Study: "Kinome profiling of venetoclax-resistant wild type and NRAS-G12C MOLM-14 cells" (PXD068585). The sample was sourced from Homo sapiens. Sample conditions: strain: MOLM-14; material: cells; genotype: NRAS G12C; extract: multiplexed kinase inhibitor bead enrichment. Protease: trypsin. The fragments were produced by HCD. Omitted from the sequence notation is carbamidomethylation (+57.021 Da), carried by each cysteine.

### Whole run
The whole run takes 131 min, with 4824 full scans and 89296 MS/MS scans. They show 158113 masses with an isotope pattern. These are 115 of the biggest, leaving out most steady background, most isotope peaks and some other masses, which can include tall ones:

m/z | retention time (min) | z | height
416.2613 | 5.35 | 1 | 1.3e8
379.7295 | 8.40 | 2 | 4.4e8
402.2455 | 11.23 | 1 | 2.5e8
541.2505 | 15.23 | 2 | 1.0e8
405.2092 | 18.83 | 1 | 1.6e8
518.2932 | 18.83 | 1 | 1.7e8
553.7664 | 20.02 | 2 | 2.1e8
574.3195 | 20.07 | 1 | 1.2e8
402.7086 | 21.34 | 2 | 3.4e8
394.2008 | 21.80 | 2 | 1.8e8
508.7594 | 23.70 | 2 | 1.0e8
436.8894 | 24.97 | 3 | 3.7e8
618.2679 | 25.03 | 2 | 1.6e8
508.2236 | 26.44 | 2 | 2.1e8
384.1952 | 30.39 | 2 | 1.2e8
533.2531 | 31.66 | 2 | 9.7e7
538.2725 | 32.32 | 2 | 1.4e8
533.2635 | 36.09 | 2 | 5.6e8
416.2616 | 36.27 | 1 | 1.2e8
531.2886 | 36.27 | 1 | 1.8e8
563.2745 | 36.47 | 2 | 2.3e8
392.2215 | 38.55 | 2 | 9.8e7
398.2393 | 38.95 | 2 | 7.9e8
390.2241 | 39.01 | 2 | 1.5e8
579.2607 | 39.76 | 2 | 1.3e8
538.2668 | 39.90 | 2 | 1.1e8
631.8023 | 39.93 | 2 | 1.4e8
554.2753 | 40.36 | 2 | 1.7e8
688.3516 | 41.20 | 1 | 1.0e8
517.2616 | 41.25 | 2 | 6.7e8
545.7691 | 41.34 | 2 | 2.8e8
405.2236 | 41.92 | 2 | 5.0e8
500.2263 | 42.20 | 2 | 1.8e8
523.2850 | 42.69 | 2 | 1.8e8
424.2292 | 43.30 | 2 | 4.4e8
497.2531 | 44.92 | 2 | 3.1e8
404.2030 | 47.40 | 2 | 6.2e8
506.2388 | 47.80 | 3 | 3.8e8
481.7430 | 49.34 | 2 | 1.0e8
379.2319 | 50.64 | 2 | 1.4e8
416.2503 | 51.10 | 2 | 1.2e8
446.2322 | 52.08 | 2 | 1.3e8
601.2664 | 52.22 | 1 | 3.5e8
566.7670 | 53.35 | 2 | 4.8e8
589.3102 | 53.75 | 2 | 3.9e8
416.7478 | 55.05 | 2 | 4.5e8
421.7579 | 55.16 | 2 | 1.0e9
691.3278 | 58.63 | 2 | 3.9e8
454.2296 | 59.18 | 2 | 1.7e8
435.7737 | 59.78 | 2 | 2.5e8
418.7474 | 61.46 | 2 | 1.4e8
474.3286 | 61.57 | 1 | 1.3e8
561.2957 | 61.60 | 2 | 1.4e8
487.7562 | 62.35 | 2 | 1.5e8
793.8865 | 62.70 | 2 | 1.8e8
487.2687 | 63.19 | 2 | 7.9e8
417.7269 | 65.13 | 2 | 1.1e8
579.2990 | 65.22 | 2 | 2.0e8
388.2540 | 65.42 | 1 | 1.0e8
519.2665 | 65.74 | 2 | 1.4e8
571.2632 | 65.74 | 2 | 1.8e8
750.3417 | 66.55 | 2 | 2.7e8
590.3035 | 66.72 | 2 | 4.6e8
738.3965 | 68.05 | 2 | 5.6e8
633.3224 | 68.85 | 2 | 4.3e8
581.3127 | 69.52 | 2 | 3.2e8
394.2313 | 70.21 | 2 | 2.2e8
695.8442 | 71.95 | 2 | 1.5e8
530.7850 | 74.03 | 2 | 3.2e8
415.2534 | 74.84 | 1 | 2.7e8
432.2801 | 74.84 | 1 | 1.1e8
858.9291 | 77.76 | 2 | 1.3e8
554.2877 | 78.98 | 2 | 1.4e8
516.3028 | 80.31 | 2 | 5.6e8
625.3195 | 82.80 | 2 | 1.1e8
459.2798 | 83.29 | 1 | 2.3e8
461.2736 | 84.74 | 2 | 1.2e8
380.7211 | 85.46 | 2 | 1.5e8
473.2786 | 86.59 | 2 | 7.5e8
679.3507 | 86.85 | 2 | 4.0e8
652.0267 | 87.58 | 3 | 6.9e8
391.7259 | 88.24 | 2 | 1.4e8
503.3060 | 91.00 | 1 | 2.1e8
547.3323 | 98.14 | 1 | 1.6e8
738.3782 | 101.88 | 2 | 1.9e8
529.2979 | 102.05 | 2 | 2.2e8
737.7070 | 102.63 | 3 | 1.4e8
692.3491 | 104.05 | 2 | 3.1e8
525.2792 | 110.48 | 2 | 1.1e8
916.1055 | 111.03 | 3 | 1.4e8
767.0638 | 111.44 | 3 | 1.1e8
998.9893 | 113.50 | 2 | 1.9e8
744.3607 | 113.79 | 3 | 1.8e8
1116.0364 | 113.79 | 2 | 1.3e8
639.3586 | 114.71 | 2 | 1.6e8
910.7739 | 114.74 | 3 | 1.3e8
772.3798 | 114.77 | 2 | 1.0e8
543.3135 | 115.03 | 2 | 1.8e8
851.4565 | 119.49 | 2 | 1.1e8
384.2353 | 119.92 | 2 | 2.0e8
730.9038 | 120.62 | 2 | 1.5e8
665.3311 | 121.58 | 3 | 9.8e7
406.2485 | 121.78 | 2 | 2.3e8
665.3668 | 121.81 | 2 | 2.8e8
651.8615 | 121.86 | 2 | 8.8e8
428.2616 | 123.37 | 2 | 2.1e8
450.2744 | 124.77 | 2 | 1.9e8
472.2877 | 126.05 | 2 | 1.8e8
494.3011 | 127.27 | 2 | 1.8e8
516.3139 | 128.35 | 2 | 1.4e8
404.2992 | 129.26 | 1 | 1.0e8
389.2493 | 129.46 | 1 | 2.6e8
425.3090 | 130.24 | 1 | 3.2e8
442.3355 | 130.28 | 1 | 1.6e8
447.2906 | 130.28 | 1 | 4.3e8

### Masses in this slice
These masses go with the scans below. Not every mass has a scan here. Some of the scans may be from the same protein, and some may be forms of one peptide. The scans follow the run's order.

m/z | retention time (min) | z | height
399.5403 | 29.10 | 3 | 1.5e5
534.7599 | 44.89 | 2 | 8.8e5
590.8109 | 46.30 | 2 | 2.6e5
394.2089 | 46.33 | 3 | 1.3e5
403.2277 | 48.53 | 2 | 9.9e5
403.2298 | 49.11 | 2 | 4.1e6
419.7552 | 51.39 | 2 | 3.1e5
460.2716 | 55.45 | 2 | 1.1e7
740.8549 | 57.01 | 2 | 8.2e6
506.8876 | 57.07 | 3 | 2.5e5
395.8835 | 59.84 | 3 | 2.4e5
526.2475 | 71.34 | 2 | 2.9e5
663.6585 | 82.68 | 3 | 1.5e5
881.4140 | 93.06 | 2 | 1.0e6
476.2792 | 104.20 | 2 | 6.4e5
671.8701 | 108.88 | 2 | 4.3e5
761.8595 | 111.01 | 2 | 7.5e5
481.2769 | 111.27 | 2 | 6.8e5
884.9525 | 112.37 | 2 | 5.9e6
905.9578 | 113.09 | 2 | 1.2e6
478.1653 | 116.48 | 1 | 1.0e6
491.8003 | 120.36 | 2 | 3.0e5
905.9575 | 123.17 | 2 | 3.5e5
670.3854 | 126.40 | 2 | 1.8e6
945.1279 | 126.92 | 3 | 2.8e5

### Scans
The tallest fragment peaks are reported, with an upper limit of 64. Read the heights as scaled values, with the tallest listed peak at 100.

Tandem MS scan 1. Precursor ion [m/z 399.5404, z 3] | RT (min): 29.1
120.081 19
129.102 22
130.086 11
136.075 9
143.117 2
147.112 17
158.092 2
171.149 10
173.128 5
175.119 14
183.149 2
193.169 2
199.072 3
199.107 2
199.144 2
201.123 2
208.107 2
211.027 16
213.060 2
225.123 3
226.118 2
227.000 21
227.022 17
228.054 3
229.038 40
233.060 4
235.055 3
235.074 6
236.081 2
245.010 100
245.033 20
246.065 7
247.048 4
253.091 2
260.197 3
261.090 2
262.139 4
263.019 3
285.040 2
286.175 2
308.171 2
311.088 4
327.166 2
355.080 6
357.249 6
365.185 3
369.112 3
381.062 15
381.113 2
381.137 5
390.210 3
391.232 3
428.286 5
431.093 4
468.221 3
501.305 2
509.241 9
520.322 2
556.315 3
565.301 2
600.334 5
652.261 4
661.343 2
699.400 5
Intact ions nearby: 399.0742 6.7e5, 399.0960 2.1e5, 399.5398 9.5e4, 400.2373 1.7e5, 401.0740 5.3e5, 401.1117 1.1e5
Labelled peaks: b2-H2O++ (120.081) | y1-H2O (129.102) | y1-NH3 (130.086) | y1 (147.112) | y3 (365.185) | b4-NH3 (468.221) | y5-CH4SO (501.305) | y5 (565.301)
Candidate: KQNNFSLAM[Oxidation]K (confidence 85%)

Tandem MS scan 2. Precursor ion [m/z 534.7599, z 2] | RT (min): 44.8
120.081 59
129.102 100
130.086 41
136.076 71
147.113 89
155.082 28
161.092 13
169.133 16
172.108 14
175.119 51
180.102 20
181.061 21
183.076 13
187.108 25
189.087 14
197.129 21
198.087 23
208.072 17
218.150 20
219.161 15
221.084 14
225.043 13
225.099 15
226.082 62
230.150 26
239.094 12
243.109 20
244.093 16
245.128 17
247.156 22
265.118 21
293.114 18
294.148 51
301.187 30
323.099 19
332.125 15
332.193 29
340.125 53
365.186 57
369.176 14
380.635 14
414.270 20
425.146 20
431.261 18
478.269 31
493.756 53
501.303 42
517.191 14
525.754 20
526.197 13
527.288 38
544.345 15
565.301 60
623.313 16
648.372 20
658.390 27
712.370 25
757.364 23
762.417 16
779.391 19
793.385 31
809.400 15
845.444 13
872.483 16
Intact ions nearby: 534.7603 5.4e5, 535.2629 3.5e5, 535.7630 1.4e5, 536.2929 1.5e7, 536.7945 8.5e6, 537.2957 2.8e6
Relative to scan 1, the neutral mass is about 128.09 Da lighter. Shared peaks include scan 1's y1, y3 and y5.
Labelled peaks: immonium F (120.081) | y1-H2O (129.102) | y1-NH3 (130.086) | y1 (147.113) | b2-H2O (225.099) | b2-NH3 (226.082) | y2-CH4SO (230.150) | b2 (243.109) | y2 (294.148) | y3-CH4SO (301.187) | b3-NH3 (340.125) | y3 (365.186) | y4-CH4SO (414.270) | y4 (478.269) | y5-CH4SO (501.303) | parent-H2O++ (525.754) | y5 (565.301) | y6-CH4SO (648.372) | y6 (712.370) | b7-H2O (757.364) | y7-CH4SO (762.417)
Candidate: QNNFSLAM[Oxidation]K (confidence 99%)

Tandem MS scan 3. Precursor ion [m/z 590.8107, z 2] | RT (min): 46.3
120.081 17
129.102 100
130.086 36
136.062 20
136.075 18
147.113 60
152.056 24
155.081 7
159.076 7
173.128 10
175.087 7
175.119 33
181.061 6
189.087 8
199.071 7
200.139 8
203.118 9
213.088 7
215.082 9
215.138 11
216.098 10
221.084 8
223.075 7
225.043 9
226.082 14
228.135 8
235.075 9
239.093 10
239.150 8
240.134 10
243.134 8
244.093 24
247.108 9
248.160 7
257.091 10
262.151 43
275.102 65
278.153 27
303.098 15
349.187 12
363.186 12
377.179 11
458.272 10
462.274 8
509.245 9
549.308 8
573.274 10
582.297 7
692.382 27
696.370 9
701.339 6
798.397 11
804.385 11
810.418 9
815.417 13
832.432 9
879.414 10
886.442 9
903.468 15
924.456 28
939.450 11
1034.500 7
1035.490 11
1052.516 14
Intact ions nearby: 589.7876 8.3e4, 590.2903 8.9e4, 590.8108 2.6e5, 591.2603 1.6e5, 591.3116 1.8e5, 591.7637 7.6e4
Relative to scan 1, the neutral mass is about 15.99 Da lighter. Recurring here: scan 1's y1. Shifted by that mass: scan 1's y3 to 349.187, y5 to 549.308.
Labelled peaks: immonium F (120.081) | y1-H2O (129.102) | y1-NH3 (130.086) | y1 (147.113) | b2-H2O (239.150) | b2-NH3 (240.134) | y2 (278.153) | y3 (349.187) | y4 (462.274) | b9-NH3++ (509.245) | y5 (549.308) | parent-NH3++ (582.297) | y6 (696.370) | b6-H2O (701.339) | y7 (810.418) | b7 (832.432) | b8-NH3 (886.442) | b8 (903.468) | y8 (924.456) | b9 (1034.500) | y9-NH3 (1035.490) | y9 (1052.516)
Candidate: KQNNFSLAMK (confidence 99%)

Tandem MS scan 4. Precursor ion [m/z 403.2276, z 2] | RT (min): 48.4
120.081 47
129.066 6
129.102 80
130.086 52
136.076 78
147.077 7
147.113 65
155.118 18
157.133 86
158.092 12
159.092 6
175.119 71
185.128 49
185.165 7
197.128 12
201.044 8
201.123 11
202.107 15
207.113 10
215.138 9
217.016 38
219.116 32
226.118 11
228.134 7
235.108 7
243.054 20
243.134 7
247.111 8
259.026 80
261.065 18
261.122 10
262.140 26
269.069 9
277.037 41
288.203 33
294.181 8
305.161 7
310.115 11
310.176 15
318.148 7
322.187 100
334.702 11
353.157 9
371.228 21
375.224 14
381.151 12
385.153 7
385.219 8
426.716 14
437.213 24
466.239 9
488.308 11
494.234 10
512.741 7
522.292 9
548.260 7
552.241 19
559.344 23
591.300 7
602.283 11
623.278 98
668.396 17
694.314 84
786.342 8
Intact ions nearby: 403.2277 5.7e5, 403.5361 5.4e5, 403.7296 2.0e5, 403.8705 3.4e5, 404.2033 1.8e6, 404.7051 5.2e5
Labelled peaks: y1-H2O (129.102) | y1-NH3 (130.086) | y1 (147.113) | a2 (219.116) | b2 (247.111) | y2 (262.140) | b3 (318.148) | parent-CH4SO++ (371.228) | y3 (375.224) | y4 (488.308) | y5 (559.344)
Candidate: M[Oxidation]VALLDK (confidence 99%)

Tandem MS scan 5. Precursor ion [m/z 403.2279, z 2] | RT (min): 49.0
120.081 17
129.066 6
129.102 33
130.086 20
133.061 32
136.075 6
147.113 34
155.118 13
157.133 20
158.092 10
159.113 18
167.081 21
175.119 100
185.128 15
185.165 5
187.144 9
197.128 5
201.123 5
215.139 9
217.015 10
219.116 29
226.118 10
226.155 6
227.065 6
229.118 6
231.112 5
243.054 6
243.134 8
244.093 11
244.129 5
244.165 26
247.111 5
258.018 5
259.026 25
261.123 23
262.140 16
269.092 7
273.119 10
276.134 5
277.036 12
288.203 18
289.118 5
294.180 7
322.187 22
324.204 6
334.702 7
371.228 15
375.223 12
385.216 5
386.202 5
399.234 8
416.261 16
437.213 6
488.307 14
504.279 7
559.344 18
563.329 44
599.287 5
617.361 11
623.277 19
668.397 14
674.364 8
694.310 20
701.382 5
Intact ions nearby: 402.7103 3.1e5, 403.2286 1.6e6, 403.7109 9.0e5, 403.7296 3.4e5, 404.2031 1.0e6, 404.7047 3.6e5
Same precursor as scan 4. Shared peaks include that scan's b2, y1, y2, y3, y4 and y5.
Labelled peaks: y1-H2O (129.102) | y1-NH3 (130.086) | y1 (147.113) | a2 (219.116) | y2-H2O (244.129) | b2 (247.111) | y2 (262.140) | parent-CH4SO++ (371.228) | y3 (375.223) | y4 (488.307) | y5 (559.344)
Candidate: M[Oxidation]VALLDK (confidence 99%)

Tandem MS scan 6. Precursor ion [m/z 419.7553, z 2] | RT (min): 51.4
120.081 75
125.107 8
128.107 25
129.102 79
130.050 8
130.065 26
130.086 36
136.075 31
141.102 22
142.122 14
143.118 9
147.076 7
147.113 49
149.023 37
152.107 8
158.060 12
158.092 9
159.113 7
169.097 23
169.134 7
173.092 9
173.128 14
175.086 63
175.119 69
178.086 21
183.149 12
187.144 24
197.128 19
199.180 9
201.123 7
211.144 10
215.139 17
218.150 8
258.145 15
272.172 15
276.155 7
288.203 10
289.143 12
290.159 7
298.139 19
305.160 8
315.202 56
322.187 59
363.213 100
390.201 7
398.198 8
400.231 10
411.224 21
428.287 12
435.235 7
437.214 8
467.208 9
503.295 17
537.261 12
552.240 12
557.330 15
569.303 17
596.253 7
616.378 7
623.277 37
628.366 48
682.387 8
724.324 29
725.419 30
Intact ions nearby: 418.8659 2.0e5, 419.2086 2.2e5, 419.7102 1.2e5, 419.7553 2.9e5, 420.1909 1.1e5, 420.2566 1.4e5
Labelled peaks: y1-H2O (129.102) | y1-NH3 (130.086) | y1 (147.113) | a2 (183.149) | y2-NH3 (201.123) | b2 (211.144) | y2 (218.150) | PAE internal (298.139) | y3 (315.202) | y7++ (363.213) | b4 (411.224) | y4 (428.287) | y5 (557.330) | y6 (628.366) | y7 (725.419)
Candidate: LPAELPAK (confidence 99%)

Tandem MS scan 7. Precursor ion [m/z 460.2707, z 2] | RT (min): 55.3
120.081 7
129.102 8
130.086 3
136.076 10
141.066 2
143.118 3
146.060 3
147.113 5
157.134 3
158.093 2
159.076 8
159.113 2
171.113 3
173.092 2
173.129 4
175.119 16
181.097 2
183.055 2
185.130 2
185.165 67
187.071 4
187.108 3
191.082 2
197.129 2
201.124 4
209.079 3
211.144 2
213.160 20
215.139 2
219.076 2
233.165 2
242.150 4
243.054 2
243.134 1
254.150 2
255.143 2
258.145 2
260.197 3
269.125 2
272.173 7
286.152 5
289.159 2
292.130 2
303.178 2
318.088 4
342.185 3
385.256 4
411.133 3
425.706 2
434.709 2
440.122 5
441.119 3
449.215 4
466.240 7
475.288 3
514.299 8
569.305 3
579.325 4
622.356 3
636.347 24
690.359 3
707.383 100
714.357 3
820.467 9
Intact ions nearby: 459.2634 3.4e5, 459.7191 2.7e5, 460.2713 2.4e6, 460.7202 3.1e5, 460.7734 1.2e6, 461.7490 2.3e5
Labelled peaks: immonium Y (136.076) | GL-CO internal (143.118) | IA-CO internal (157.134) | y1-NH3 (158.093) | GL internal (171.113) | y1 (175.119) | IA internal (185.130) | a2 (185.165) | b2 (213.160) | IAG internal (242.150) | y2-NH3 (286.152) | YQ internal (292.130) | y2 (303.178) | y3-NH3 (449.215) | y3 (466.240) | y4 (579.325) | y5 (636.347) | y6-NH3 (690.359) | y6 (707.383) | y7 (820.467)
Candidate: VIAGLYQR (confidence 99%)

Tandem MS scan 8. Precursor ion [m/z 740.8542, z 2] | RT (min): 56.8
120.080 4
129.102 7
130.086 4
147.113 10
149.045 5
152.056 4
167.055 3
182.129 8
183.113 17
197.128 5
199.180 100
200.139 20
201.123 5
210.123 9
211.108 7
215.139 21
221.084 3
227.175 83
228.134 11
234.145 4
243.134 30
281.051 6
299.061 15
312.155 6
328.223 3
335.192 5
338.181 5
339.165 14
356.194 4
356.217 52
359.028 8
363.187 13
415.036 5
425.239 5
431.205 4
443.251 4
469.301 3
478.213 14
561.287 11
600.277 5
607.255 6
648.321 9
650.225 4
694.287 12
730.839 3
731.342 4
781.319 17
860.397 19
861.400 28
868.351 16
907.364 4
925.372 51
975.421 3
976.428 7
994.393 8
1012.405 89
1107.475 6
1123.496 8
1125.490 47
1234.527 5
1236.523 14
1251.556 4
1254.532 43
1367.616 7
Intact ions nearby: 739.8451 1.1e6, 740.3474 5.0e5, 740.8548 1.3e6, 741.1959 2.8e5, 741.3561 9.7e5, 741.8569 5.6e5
Labelled peaks: y1-H2O (129.102) | y1-NH3 (130.086) | y1 (147.113) | LS-H2O internal (183.113) | a2 (199.180) | LS internal (201.123) | LE-CO internal (215.139) | b2 (227.175) | LE internal (243.134) | a3 (328.223) | b3 (356.217) | y3 (363.187) | LELS internal (443.251) | b4 (469.301) | y4 (478.213) | y5 (607.255) | y6 (694.287) | y7 (781.319) | y8 (868.351) | y9-H2O (907.364) | y9 (925.372) | y10-H2O (994.393) | y10 (1012.405) | y11-H2O (1107.475) | y11 (1125.490) | y12-H2O (1236.523) | y12 (1254.532) | y13 (1367.616)
Candidate: ILELSGSSSEDSEK (confidence 99%)

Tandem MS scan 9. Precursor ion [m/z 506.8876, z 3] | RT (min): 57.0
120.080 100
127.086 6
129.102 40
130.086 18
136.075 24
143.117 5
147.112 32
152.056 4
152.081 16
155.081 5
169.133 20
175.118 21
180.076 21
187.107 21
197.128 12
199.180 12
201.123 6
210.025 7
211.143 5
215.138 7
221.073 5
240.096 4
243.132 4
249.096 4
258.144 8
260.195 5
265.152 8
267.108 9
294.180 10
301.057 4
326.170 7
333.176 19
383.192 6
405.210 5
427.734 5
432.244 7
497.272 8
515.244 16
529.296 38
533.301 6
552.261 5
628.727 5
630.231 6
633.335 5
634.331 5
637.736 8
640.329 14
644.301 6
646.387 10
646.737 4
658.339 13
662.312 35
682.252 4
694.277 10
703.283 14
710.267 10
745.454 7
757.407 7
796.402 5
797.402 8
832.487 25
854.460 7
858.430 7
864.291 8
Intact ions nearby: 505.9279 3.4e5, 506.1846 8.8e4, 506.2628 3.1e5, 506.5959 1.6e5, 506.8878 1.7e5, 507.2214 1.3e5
Labelled peaks: y1-H2O (129.102) | y1-NH3 (130.086) | y1 (147.112) | a2 (199.180) | y2-H2O (258.144) | y12-H2O++ (637.736) | y12++ (646.737) | y13-H2O++ (694.277) | y13++ (703.283)
Candidate: ILELSGSSSEDSEK with a calcium ion in place of two protons (+37.947 Da); the site is not settled (confidence 40%)

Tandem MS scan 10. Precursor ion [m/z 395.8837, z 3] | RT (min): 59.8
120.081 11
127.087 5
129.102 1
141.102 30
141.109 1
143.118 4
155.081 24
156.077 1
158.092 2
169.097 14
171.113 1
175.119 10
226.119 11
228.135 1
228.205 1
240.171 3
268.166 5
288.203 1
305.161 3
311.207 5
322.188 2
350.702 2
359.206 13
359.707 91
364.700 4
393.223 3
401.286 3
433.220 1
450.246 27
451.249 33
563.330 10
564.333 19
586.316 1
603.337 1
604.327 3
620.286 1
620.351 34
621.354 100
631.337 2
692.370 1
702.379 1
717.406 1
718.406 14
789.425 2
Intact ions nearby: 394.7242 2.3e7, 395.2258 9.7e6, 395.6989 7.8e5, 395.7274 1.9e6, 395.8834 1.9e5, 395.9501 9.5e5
Labelled peaks: immonium F (120.081) | y1-NH3 (158.092) | y1 (175.119) | b5-H2O++ (226.119) | GLG internal (228.135) | PGL internal (268.166) | y2-NH3 (305.161) | y2 (322.188) | y7++ (359.206) | y3 (393.223) | y4-NH3 (433.220) | y4 (450.246) | y5 (563.330) | y6 (620.351) | y7 (717.406)
Candidate: GDPKAPGLGAFR (confidence 99%)

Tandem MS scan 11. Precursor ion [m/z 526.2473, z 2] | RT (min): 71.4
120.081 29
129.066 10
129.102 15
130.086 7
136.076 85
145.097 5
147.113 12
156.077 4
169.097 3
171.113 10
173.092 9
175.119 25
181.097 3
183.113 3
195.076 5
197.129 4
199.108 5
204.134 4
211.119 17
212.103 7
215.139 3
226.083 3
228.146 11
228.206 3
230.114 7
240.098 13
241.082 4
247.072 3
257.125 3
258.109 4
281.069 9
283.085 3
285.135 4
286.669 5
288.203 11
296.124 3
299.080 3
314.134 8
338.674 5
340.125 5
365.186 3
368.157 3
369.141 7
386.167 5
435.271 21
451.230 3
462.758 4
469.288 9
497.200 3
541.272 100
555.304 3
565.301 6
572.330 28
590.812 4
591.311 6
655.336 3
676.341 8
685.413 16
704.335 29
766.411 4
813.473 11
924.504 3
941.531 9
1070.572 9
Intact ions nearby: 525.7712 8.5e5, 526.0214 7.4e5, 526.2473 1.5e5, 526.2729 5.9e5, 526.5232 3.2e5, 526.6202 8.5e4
Against scan 2, this peptide measures about 17.03 Da lighter. Shared peaks include scan 2's y1, y3 and y5. Shifted by that mass: scan 2's b2 to 226.083.
Labelled peaks: immonium F (120.081) | y1-H2O (129.102) | y1-NH3 (130.086) | y1 (147.113) | b2 (226.083) | b3 (340.125) | y3 (365.186) | y5 (565.301)
Candidate: [Gln->pyro-Glu]-QNNFSLAM[Oxidation]K (confidence 90%)
Apparently also in the isolation window: ARPTDYPTQEQQLHFIR, 4+, precursor 525.77. Ions: y1 (175.119) | b2 (228.146) | y2 (288.203) | y3 (435.271) | b5 (541.272) | y4 (572.330) | y5 (685.413) | b6 (704.335) | y6 (813.473) | y7 (941.531) | y8 (1070.572)

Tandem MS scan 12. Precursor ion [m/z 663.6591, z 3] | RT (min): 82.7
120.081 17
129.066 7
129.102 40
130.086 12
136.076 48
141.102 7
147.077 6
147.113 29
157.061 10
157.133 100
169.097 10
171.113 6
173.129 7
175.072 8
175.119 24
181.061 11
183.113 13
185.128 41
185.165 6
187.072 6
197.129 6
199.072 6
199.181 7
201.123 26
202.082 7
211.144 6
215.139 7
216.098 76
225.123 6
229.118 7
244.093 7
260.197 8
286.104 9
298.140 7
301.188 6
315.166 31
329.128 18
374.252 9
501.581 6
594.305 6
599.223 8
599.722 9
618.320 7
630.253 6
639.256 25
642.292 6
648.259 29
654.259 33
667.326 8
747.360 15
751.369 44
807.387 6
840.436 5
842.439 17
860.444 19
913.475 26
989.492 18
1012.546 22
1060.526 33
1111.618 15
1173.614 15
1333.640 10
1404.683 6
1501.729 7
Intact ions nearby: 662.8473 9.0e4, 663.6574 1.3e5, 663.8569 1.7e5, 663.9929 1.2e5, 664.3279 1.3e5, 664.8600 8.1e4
Labelled peaks: a2 (157.133) | y1 (175.119) | b2 (185.128) | EPA internal (298.140) | DKA internal (315.166) | PAC internal (329.128) | y3 (374.252) | y5 (618.320) | PACLAE internal (642.292) | y11++ (667.326) | y6 (747.360) | y13++ (751.369) | y14-NH3++ (807.387) | y7-H2O (842.439) | y7 (860.444) | y8 (989.492) | y9 (1060.526) | y10 (1173.614) | y11 (1333.640) | y12 (1404.683) | y13 (1501.729)
Candidate: ALSSEPACLAEIEEDKAR (confidence 99%)

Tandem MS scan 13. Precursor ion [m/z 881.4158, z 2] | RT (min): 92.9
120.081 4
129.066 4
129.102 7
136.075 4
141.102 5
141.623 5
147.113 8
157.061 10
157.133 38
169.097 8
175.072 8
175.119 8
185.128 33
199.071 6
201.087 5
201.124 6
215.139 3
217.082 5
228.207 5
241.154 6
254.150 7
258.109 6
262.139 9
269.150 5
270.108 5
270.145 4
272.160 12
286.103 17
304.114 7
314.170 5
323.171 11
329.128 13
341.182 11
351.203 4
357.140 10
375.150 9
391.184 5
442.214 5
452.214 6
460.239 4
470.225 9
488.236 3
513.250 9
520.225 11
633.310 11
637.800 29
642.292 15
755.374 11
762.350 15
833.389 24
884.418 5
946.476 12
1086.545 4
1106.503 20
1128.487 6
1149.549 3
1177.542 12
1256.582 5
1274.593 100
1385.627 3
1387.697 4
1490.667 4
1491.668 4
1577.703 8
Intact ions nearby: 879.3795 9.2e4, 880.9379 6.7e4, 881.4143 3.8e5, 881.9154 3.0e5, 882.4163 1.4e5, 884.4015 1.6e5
Compared with scan 12, the neutral mass is about 227.14 Da lighter. Shared peaks include that scan's b2. Moved by the same mass: that scan's y3 to 147.113 (y1 here), y5 to 391.184 (y3 here), y6 to 520.225 (y4 here), y7 to 633.310 (y5 here), y8 to 762.350 (y6 here).
Labelled peaks: y1-H2O (129.102) | PA-CO internal (141.102) | y1 (147.113) | SS-H2O internal (157.061) | a2 (157.133) | PA internal (169.097) | SS internal (175.072) | b2 (185.128) | SE-H2O internal (199.071) | AE internal (201.087) | LS internal (201.124) | SE internal (217.082) | b3-H2O (254.150) | y2 (262.139) | b3 (272.160) | SSE-H2O internal (286.103) | SSE internal (304.114) | LAE internal (314.170) | PAC internal (329.128) | b4-H2O (341.182) | y3 (391.184) | PACL internal (442.214) | a5 (460.239) | b5-H2O (470.225) | b5 (488.236) | PACLA internal (513.250) | y4 (520.225) | y5 (633.310) | y11++ (637.800) | PACLAE internal (642.292) | y6 (762.350) | y7 (833.389) | y8 (946.476) | y9 (1106.503) | y10 (1177.542) | y11-H2O (1256.582) | y11 (1274.593) | y12-H2O (1385.627) | y13 (1490.667) | y13 M+1 (1491.668) | y14 (1577.703)
Candidate: ALSSEPACLAEIEEDK (confidence 99%)

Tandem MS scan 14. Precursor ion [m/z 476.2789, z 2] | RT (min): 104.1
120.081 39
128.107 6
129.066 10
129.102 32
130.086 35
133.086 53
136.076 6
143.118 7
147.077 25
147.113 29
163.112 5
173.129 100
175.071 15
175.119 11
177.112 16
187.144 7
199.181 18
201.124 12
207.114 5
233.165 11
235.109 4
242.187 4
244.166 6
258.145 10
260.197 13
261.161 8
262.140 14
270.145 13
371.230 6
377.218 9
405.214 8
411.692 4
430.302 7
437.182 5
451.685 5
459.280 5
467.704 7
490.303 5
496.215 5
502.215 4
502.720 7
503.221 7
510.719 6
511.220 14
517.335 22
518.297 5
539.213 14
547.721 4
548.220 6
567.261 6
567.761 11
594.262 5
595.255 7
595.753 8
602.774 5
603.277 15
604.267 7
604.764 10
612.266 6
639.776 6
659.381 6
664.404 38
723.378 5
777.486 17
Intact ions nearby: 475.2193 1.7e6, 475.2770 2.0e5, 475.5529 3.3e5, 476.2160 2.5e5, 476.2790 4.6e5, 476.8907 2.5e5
Labelled peaks: immonium F (120.081) | y1-H2O (129.102) | y1-NH3 (130.086) | a2 (147.077) | y1 (147.113) | b2 (175.071) | y2-H2O (242.187) | SGI internal (258.145) | y2 (260.197) | b3-H2O (270.145) | SGIL internal (371.230) | LFSG internal (405.214) | y4 (430.302) | y5 (517.335) | y6 (664.404) | y7 (777.486)
Candidate: SSLFSGILK (confidence 99%)

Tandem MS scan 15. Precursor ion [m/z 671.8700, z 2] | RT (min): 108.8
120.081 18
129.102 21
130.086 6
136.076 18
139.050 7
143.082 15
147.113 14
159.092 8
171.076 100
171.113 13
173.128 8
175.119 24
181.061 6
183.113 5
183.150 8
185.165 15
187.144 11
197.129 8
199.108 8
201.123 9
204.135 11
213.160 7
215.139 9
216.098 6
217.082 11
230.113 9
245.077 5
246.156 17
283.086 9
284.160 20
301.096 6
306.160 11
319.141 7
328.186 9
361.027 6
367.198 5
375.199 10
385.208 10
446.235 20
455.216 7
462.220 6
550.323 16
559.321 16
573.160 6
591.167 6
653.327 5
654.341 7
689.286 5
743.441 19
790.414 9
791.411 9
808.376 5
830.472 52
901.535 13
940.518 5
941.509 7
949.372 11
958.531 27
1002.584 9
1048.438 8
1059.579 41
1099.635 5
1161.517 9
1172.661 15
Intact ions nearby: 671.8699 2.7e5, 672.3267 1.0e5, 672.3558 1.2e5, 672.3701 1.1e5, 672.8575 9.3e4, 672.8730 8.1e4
Labelled peaks: a1 (143.082) | b1 (171.076) | y1 (175.119) | IT-CO internal (187.144) | IT-H2O internal (197.129) | IT internal (215.139) | QS internal (216.098) | TQ internal (230.113) | y2 (246.156) | b2 (284.160) | b3-H2O (367.198) | y3 (375.199) | b3 (385.208) | y4 (446.235) | y5 (559.321) | b6-H2O (653.327) | y7 (743.441) | y8 (830.472) | y9-H2O (940.518) | y9-NH3 (941.509) | y9 (958.531) | y10 (1059.579) | y11 (1172.661)
Candidate: [Acetyl]-QITQSALLAEAR (confidence 90%)

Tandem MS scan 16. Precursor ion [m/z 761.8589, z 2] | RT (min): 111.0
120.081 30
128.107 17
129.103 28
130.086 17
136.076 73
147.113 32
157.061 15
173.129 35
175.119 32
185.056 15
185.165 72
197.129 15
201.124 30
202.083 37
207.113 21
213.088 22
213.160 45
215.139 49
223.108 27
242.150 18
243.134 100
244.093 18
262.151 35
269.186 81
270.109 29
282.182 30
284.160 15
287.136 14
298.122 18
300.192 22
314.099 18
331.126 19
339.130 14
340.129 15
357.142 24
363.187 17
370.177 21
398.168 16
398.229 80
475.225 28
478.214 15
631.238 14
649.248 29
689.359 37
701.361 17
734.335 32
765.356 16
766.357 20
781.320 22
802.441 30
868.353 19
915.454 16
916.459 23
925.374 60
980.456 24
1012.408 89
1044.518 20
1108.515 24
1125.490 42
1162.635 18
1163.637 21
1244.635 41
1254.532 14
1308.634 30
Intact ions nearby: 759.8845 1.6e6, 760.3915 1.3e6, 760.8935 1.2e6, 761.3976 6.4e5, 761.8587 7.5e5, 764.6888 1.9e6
Against scan 8, this peptide measures about 42.01 Da heavier. Recurring here: that scan's y3, y4, y7, y8, y9, y10, y11 and y12. Moved by the same mass: scan 8's b2 to 269.186, b3 to 398.229.
Labelled peaks: a1 (128.107) | y1-H2O (129.103) | y1-NH3 (130.086) | y1 (147.113) | b2 (269.186) | y3 (363.187) | b3 (398.229) | y4 (478.214) | y7 (781.320) | y8 (868.353) | b9 (916.459) | y9 (925.374) | y10 (1012.408) | y11 (1125.490) | y12 (1254.532)
Candidate: [Acetyl]-ILELSGSSSEDSEK (confidence 75%)

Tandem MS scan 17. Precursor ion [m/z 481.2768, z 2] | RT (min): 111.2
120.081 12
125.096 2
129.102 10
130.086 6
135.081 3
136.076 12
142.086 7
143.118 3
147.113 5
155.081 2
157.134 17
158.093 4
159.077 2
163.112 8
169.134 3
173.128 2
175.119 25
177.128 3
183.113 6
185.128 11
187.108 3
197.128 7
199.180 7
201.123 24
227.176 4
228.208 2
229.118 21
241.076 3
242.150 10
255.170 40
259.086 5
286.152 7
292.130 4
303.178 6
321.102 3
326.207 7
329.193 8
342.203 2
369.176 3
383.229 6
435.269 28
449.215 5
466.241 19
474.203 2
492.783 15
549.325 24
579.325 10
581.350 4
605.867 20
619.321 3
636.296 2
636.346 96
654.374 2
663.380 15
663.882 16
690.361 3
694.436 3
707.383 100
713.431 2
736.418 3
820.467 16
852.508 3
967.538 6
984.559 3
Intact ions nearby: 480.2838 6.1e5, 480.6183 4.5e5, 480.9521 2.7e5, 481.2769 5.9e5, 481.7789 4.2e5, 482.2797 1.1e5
Relative to scan 7, this peptide measures about 42.01 Da heavier. Shared peaks include scan 7's y1, y2, y3, y4, y5, y6 and y7. Shifted by that mass: that scan's b2 to 255.170.
Labelled peaks: immonium Y (136.076) | b1 (142.086) | IA-CO internal (157.134) | y1-NH3 (158.093) | y1 (175.119) | IA internal (185.128) | a2 (227.176) | IAG internal (242.150) | b2 (255.170) | y2-NH3 (286.152) | YQ internal (292.130) | y2 (303.178) | b3 (326.207) | b4 (383.229) | y3-NH3 (449.215) | y3 (466.241) | y4 (579.325) | y5-NH3 (619.321) | y5 (636.346) | y6-NH3 (690.361) | y6 (707.383) | y7 (820.467)
Candidate: [Acetyl]-VIAGLYQR (confidence 85%)

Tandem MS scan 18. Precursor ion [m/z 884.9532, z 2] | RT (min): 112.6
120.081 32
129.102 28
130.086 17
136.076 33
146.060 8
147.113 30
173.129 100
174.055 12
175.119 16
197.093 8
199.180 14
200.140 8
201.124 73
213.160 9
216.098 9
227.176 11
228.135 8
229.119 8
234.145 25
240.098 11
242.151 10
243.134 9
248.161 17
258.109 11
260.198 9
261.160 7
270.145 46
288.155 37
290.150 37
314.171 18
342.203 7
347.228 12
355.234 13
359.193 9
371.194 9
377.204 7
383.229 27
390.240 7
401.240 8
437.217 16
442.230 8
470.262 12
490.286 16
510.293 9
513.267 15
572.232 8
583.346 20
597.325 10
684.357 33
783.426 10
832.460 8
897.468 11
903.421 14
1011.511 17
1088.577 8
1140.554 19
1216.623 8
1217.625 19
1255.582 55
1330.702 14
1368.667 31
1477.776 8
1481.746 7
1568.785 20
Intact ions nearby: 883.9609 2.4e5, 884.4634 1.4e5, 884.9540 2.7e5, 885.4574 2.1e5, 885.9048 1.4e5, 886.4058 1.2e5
Labelled peaks: y1-H2O (129.102) | y1-NH3 (130.086) | immonium Y (136.076) | y1 (147.113) | a2 (173.129) | LL-CO internal (199.180) | b2 (201.124) | LL internal (227.176) | LD internal (229.119) | y2 (234.145) | b3-H2O (270.145) | b3 (288.155) | LLD internal (342.203) | y3 (347.228) | b4-H2O (383.229) | b4 (401.240) | y4 (510.293) | y5 (597.325) | y6 (684.357) | y7 (783.426) | y8 (897.468) | y9 (1011.511) | y10 (1140.554) | y11 (1255.582) | y12 (1368.667) | y13 (1481.746) | y14 (1568.785)
Candidate: TVSLLDENNVSSYLSK (confidence 99%)

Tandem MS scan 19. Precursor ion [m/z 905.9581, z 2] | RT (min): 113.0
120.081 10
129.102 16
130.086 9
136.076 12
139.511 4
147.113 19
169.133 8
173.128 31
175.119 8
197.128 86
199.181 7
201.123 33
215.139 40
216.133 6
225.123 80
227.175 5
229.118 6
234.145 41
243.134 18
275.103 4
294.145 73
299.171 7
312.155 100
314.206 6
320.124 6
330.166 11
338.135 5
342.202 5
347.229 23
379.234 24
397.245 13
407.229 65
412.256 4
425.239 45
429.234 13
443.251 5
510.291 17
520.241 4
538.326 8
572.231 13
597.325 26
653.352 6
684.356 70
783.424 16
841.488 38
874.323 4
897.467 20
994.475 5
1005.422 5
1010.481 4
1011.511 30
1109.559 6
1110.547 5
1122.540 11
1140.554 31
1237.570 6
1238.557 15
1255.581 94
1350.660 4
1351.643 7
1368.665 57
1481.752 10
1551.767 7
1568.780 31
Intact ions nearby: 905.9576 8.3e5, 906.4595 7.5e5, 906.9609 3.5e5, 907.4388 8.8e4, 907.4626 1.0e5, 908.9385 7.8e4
Compared with scan 18, this peptide measures about 42.01 Da heavier. The peaks in common include that scan's y7, y8, y9, y10, y11, y12, y13 and y14. Shifted by that mass: that scan's b2 to 243.134, b3 to 330.166, b4 to 443.251.
Labelled peaks: y1-H2O (129.102) | y1-NH3 (130.086) | immonium Y (136.076) | y1 (147.113) | SL-CO internal (173.128) | LL-CO internal (199.181) | SL internal (201.123) | a2 (215.139) | y2-H2O (216.133) | b2-H2O (225.123) | LL internal (227.175) | LD internal (229.118) | y2 (234.145) | b2 (243.134) | b3-H2O (312.155) | SLL internal (314.206) | SSY-H2O internal (320.124) | b3 (330.166) | SSY internal (338.135) | LLD internal (342.202) | y3 (347.229) | b4-H2O (425.239) | SLLD internal (429.234) | b4 (443.251) | y4 (510.291) | b5-H2O (538.326) | y5 (597.325) | b6-H2O (653.352) | y6 (684.356) | y7 (783.424) | y8 (897.467) | y9-NH3 (994.475) | b9-H2O (1010.481) | y9 (1011.511) | y10-H2O (1122.540) | y10 (1140.554) | y11-H2O (1237.570) | y11-NH3 (1238.557) | y11 (1255.581) | y12-H2O (1350.660) | y12-NH3 (1351.643) | y12 (1368.665) | y13 (1481.752) | y14-NH3 (1551.767) | y14 (1568.780)
Candidate: [Acetyl]-TVSLLDENNVSSYLSK (confidence 80%)

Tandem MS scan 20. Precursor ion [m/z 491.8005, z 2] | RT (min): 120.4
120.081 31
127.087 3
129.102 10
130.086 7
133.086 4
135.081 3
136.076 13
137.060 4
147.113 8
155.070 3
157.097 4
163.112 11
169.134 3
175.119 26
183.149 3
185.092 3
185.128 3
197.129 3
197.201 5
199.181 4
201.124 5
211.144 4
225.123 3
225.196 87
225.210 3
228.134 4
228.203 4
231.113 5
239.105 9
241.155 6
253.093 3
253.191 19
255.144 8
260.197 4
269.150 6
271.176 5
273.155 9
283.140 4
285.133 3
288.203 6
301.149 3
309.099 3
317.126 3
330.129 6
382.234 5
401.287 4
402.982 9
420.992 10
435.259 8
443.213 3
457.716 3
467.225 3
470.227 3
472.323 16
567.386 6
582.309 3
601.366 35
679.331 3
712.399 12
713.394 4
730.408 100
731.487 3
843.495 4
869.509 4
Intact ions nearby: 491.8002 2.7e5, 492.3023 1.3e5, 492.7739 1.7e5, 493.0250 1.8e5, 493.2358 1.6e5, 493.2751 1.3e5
Labelled peaks: y1 (175.119) | AL internal (185.128) | a2 (225.196) | b2 (253.191) | y2-NH3 (271.176) | y2 (288.203) | EEA internal (330.129) | b3 (382.234) | y3 (401.287) | LEEA internal (443.213) | y4 (472.323) | b5 (582.309) | y5 (601.366) | y6-H2O (712.399) | y6 (730.408) | y7 (843.495)
Candidate: [Delta:H(2)C(2)]-LLEEALLR (confidence 75%)

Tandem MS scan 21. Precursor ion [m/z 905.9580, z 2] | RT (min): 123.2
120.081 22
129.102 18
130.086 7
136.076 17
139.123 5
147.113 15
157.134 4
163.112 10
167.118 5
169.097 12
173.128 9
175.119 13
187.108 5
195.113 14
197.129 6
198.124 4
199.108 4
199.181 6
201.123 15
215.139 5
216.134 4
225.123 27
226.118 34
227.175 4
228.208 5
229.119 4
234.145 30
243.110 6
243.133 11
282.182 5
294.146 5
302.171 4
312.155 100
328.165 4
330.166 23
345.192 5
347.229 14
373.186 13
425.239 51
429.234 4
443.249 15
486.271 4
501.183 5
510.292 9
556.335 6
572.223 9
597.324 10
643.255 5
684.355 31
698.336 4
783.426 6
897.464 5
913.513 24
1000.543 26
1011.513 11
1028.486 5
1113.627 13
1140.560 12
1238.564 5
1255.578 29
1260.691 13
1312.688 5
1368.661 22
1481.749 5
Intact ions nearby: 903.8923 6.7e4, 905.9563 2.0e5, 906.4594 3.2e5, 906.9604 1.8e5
Compared with scan 18, this peptide measures about 42.01 Da heavier. The peaks in common include scan 18's y6, y7, y8, y9, y10, y11, y12 and y13. Moved by the same mass: scan 18's b2 to 243.133, b3 to 330.166, b4 to 443.249.
Labelled peaks: y1-H2O (129.102) | y1-NH3 (130.086) | immonium Y (136.076) | y1 (147.113) | VS-H2O internal (169.097) | SL-CO internal (173.128) | VS internal (187.108) | LL-CO internal (199.181) | SL internal (201.123) | a2 (215.139) | y2-H2O (216.134) | b2-H2O (225.123) | LL internal (227.175) | LD internal (229.119) | y2 (234.145) | b2 (243.133) | a3 (302.171) | b3-H2O (312.155) | b3 (330.166) | y3 (347.229) | b4-H2O (425.239) | SLLD internal (429.234) | b4 (443.249) | y4 (510.292) | b5 (556.335) | y5 (597.324) | y6 (684.355) | y7 (783.426) | y8 (897.464) | y9 (1011.513) | b9 (1028.486) | y10 (1140.560) | y11-NH3 (1238.564) | y11 (1255.578) | y12 (1368.661) | y13 (1481.749)
Candidate: [Acetyl]-TVSLLDENNVSSYLSK (confidence 90%)

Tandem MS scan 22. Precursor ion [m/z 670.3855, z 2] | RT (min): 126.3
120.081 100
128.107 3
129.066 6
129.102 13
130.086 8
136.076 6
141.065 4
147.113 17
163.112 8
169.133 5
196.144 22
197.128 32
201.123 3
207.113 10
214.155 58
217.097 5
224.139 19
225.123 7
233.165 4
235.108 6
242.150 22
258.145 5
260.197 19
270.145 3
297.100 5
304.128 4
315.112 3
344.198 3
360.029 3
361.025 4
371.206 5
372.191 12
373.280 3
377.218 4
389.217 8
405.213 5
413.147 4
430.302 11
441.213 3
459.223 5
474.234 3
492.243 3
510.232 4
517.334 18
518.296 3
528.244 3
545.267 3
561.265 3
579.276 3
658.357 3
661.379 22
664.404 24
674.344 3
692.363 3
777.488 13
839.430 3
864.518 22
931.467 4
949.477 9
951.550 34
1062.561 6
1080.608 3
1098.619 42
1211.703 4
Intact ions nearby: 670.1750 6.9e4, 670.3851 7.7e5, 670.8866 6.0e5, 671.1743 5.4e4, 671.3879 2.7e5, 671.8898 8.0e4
Against scan 14, this peptide measures about 388.21 Da heavier. Recurring here: that scan's y1, y2, y4, y5, y6 and y7.
Labelled peaks: immonium F (120.081) | y1-H2O (129.102) | y1-NH3 (130.086) | y1 (147.113) | SL internal (201.123) | FS-CO internal (207.113) | a2 (214.155) | FS-H2O internal (217.097) | b2-H2O (224.139) | b2-NH3 (225.123) | FS internal (235.108) | b2 (242.150) | SGI internal (258.145) | y2 (260.197) | b3-H2O (371.206) | b3-NH3 (372.191) | y3 (373.280) | b3 (389.217) | LFSG internal (405.213) | y4 (430.302) | b4-NH3 (459.223) | y5 (517.334) | b5-H2O (545.267) | b6-H2O (658.357) | parent-H2O++ (661.379) | y6 (664.404) | y7 (777.488) | y8 (864.518) | b9-H2O (949.477) | y9 (951.550) | b10-H2O (1062.561) | y10-H2O (1080.608) | y10 (1098.619) | y11 (1211.703)
Candidate: QLFSSLFSGILK (confidence 99%)

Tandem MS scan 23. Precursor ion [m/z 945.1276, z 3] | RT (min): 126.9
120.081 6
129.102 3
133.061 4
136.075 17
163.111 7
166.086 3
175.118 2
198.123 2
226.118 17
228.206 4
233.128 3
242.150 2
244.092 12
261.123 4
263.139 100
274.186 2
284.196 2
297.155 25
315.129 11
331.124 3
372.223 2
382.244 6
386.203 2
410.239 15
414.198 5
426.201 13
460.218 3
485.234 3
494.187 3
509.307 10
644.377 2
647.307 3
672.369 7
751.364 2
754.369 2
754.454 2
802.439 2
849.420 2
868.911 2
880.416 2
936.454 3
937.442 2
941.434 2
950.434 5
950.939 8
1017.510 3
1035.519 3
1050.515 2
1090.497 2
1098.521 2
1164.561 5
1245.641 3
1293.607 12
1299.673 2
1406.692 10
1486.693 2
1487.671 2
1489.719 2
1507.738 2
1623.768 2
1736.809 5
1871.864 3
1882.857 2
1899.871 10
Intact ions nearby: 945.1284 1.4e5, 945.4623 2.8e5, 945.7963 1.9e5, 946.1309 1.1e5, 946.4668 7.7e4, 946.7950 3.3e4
Labelled peaks: immonium F (120.081) | immonium Y (136.075) | y1 (166.086) | PQ-CO internal (198.123) | PQ internal (226.118) | YP-CO internal (233.128) | AVA internal (242.150) | b2 (244.092) | YP internal (261.123) | y2 (263.139) | AIV internal (284.196) | PQA internal (297.155) | b3 (315.129) | TDN internal (331.124) | a4 (386.203) | PQAI internal (410.239) | b4 (414.198) | y3 (426.201) | b9-NH3++ (460.218) | b5 (485.234) | TDNY internal (494.187) | PQAIV internal (509.307) | b12++ (647.307) | PQAIVY internal (672.369) | b14++ (754.369) | b8 (849.420) | b16++ (868.911) | b9 (936.454) | b17-H2O++ (941.434) | b17++ (950.434) | b17++ M+1 (950.939) | b10-H2O (1017.510) | b10 (1035.519) | b20++ (1098.521) | b11 (1164.561) | b12 (1293.607) | b13 (1406.692) | b14-H2O (1489.719) | b14 (1507.738) | b16 (1736.809) | a17 (1871.864) | b17-NH3 (1882.857) | b17 (1899.871)
Candidate: DQAVAVQHSVEEITDNYPQAIVYPF (confidence 99%)

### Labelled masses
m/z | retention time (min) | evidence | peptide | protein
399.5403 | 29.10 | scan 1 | KQNNFSLAM[Oxidation]K | PRKDC
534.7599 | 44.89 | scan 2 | QNNFSLAM[Oxidation]K | PRKDC
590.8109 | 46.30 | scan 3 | KQNNFSLAMK | PRKDC
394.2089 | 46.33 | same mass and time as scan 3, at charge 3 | KQNNFSLAMK | PRKDC
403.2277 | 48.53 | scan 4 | M[Oxidation]VALLDK | PRKDC
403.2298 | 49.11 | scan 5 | M[Oxidation]VALLDK | PRKDC
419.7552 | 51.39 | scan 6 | LPAELPAK | PRKDC
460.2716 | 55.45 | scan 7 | VIAGLYQR | PRKDC
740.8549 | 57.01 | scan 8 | ILELSGSSSEDSEK | PRKDC
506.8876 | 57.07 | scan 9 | ILELSGSSSEDSEK, carrying a calcium ion in place of two protons (+37.947 Da) at an undetermined site (only a guess) | PRKDC, if the peptide is right
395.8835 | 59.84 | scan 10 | GDPKAPGLGAFR | PRKDC
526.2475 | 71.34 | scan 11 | [Gln->pyro-Glu]-QNNFSLAM[Oxidation]K | PRKDC
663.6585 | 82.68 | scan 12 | ALSSEPACLAEIEEDKAR | PRKDC
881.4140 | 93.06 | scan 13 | ALSSEPACLAEIEEDK | PRKDC
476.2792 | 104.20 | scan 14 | SSLFSGILK | PRKDC
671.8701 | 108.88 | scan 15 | [Acetyl]-QITQSALLAEAR | PRKDC
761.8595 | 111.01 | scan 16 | [Acetyl]-ILELSGSSSEDSEK (uncertain) | PRKDC, if the peptide is right
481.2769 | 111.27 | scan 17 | [Acetyl]-VIAGLYQR | PRKDC
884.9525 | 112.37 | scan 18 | TVSLLDENNVSSYLSK | PRKDC
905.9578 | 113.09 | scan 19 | [Acetyl]-TVSLLDENNVSSYLSK (uncertain) | PRKDC, if the peptide is right
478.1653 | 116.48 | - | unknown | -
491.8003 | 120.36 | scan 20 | [Delta:H(2)C(2)]-LLEEALLR (uncertain) | PRKDC (or a close relative), if the peptide is right
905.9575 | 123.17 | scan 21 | [Acetyl]-TVSLLDENNVSSYLSK | PRKDC
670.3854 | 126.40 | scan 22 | QLFSSLFSGILK | PRKDC
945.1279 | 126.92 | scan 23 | DQAVAVQHSVEEITDNYPQAIVYPF | PRKDC

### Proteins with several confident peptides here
- Scans 1, 2, 3, 4, 5, 6, 7, 8, 10, 11, 12, 13, 14, 15, 17, 18, 21, 22 and 23: 14 peptides of DNA-dependent protein kinase catalytic subunit (PRKDC, P78527). These scans cover residues 2807-2818, 2901-2908, 2951-2962, 3248-3257, 3303-3318, 3340-3357, 3359-3380, 3502-3533 and 3618-3629 of its 4128 residues. Scans 9, 16, 19 and 20 may belong here too.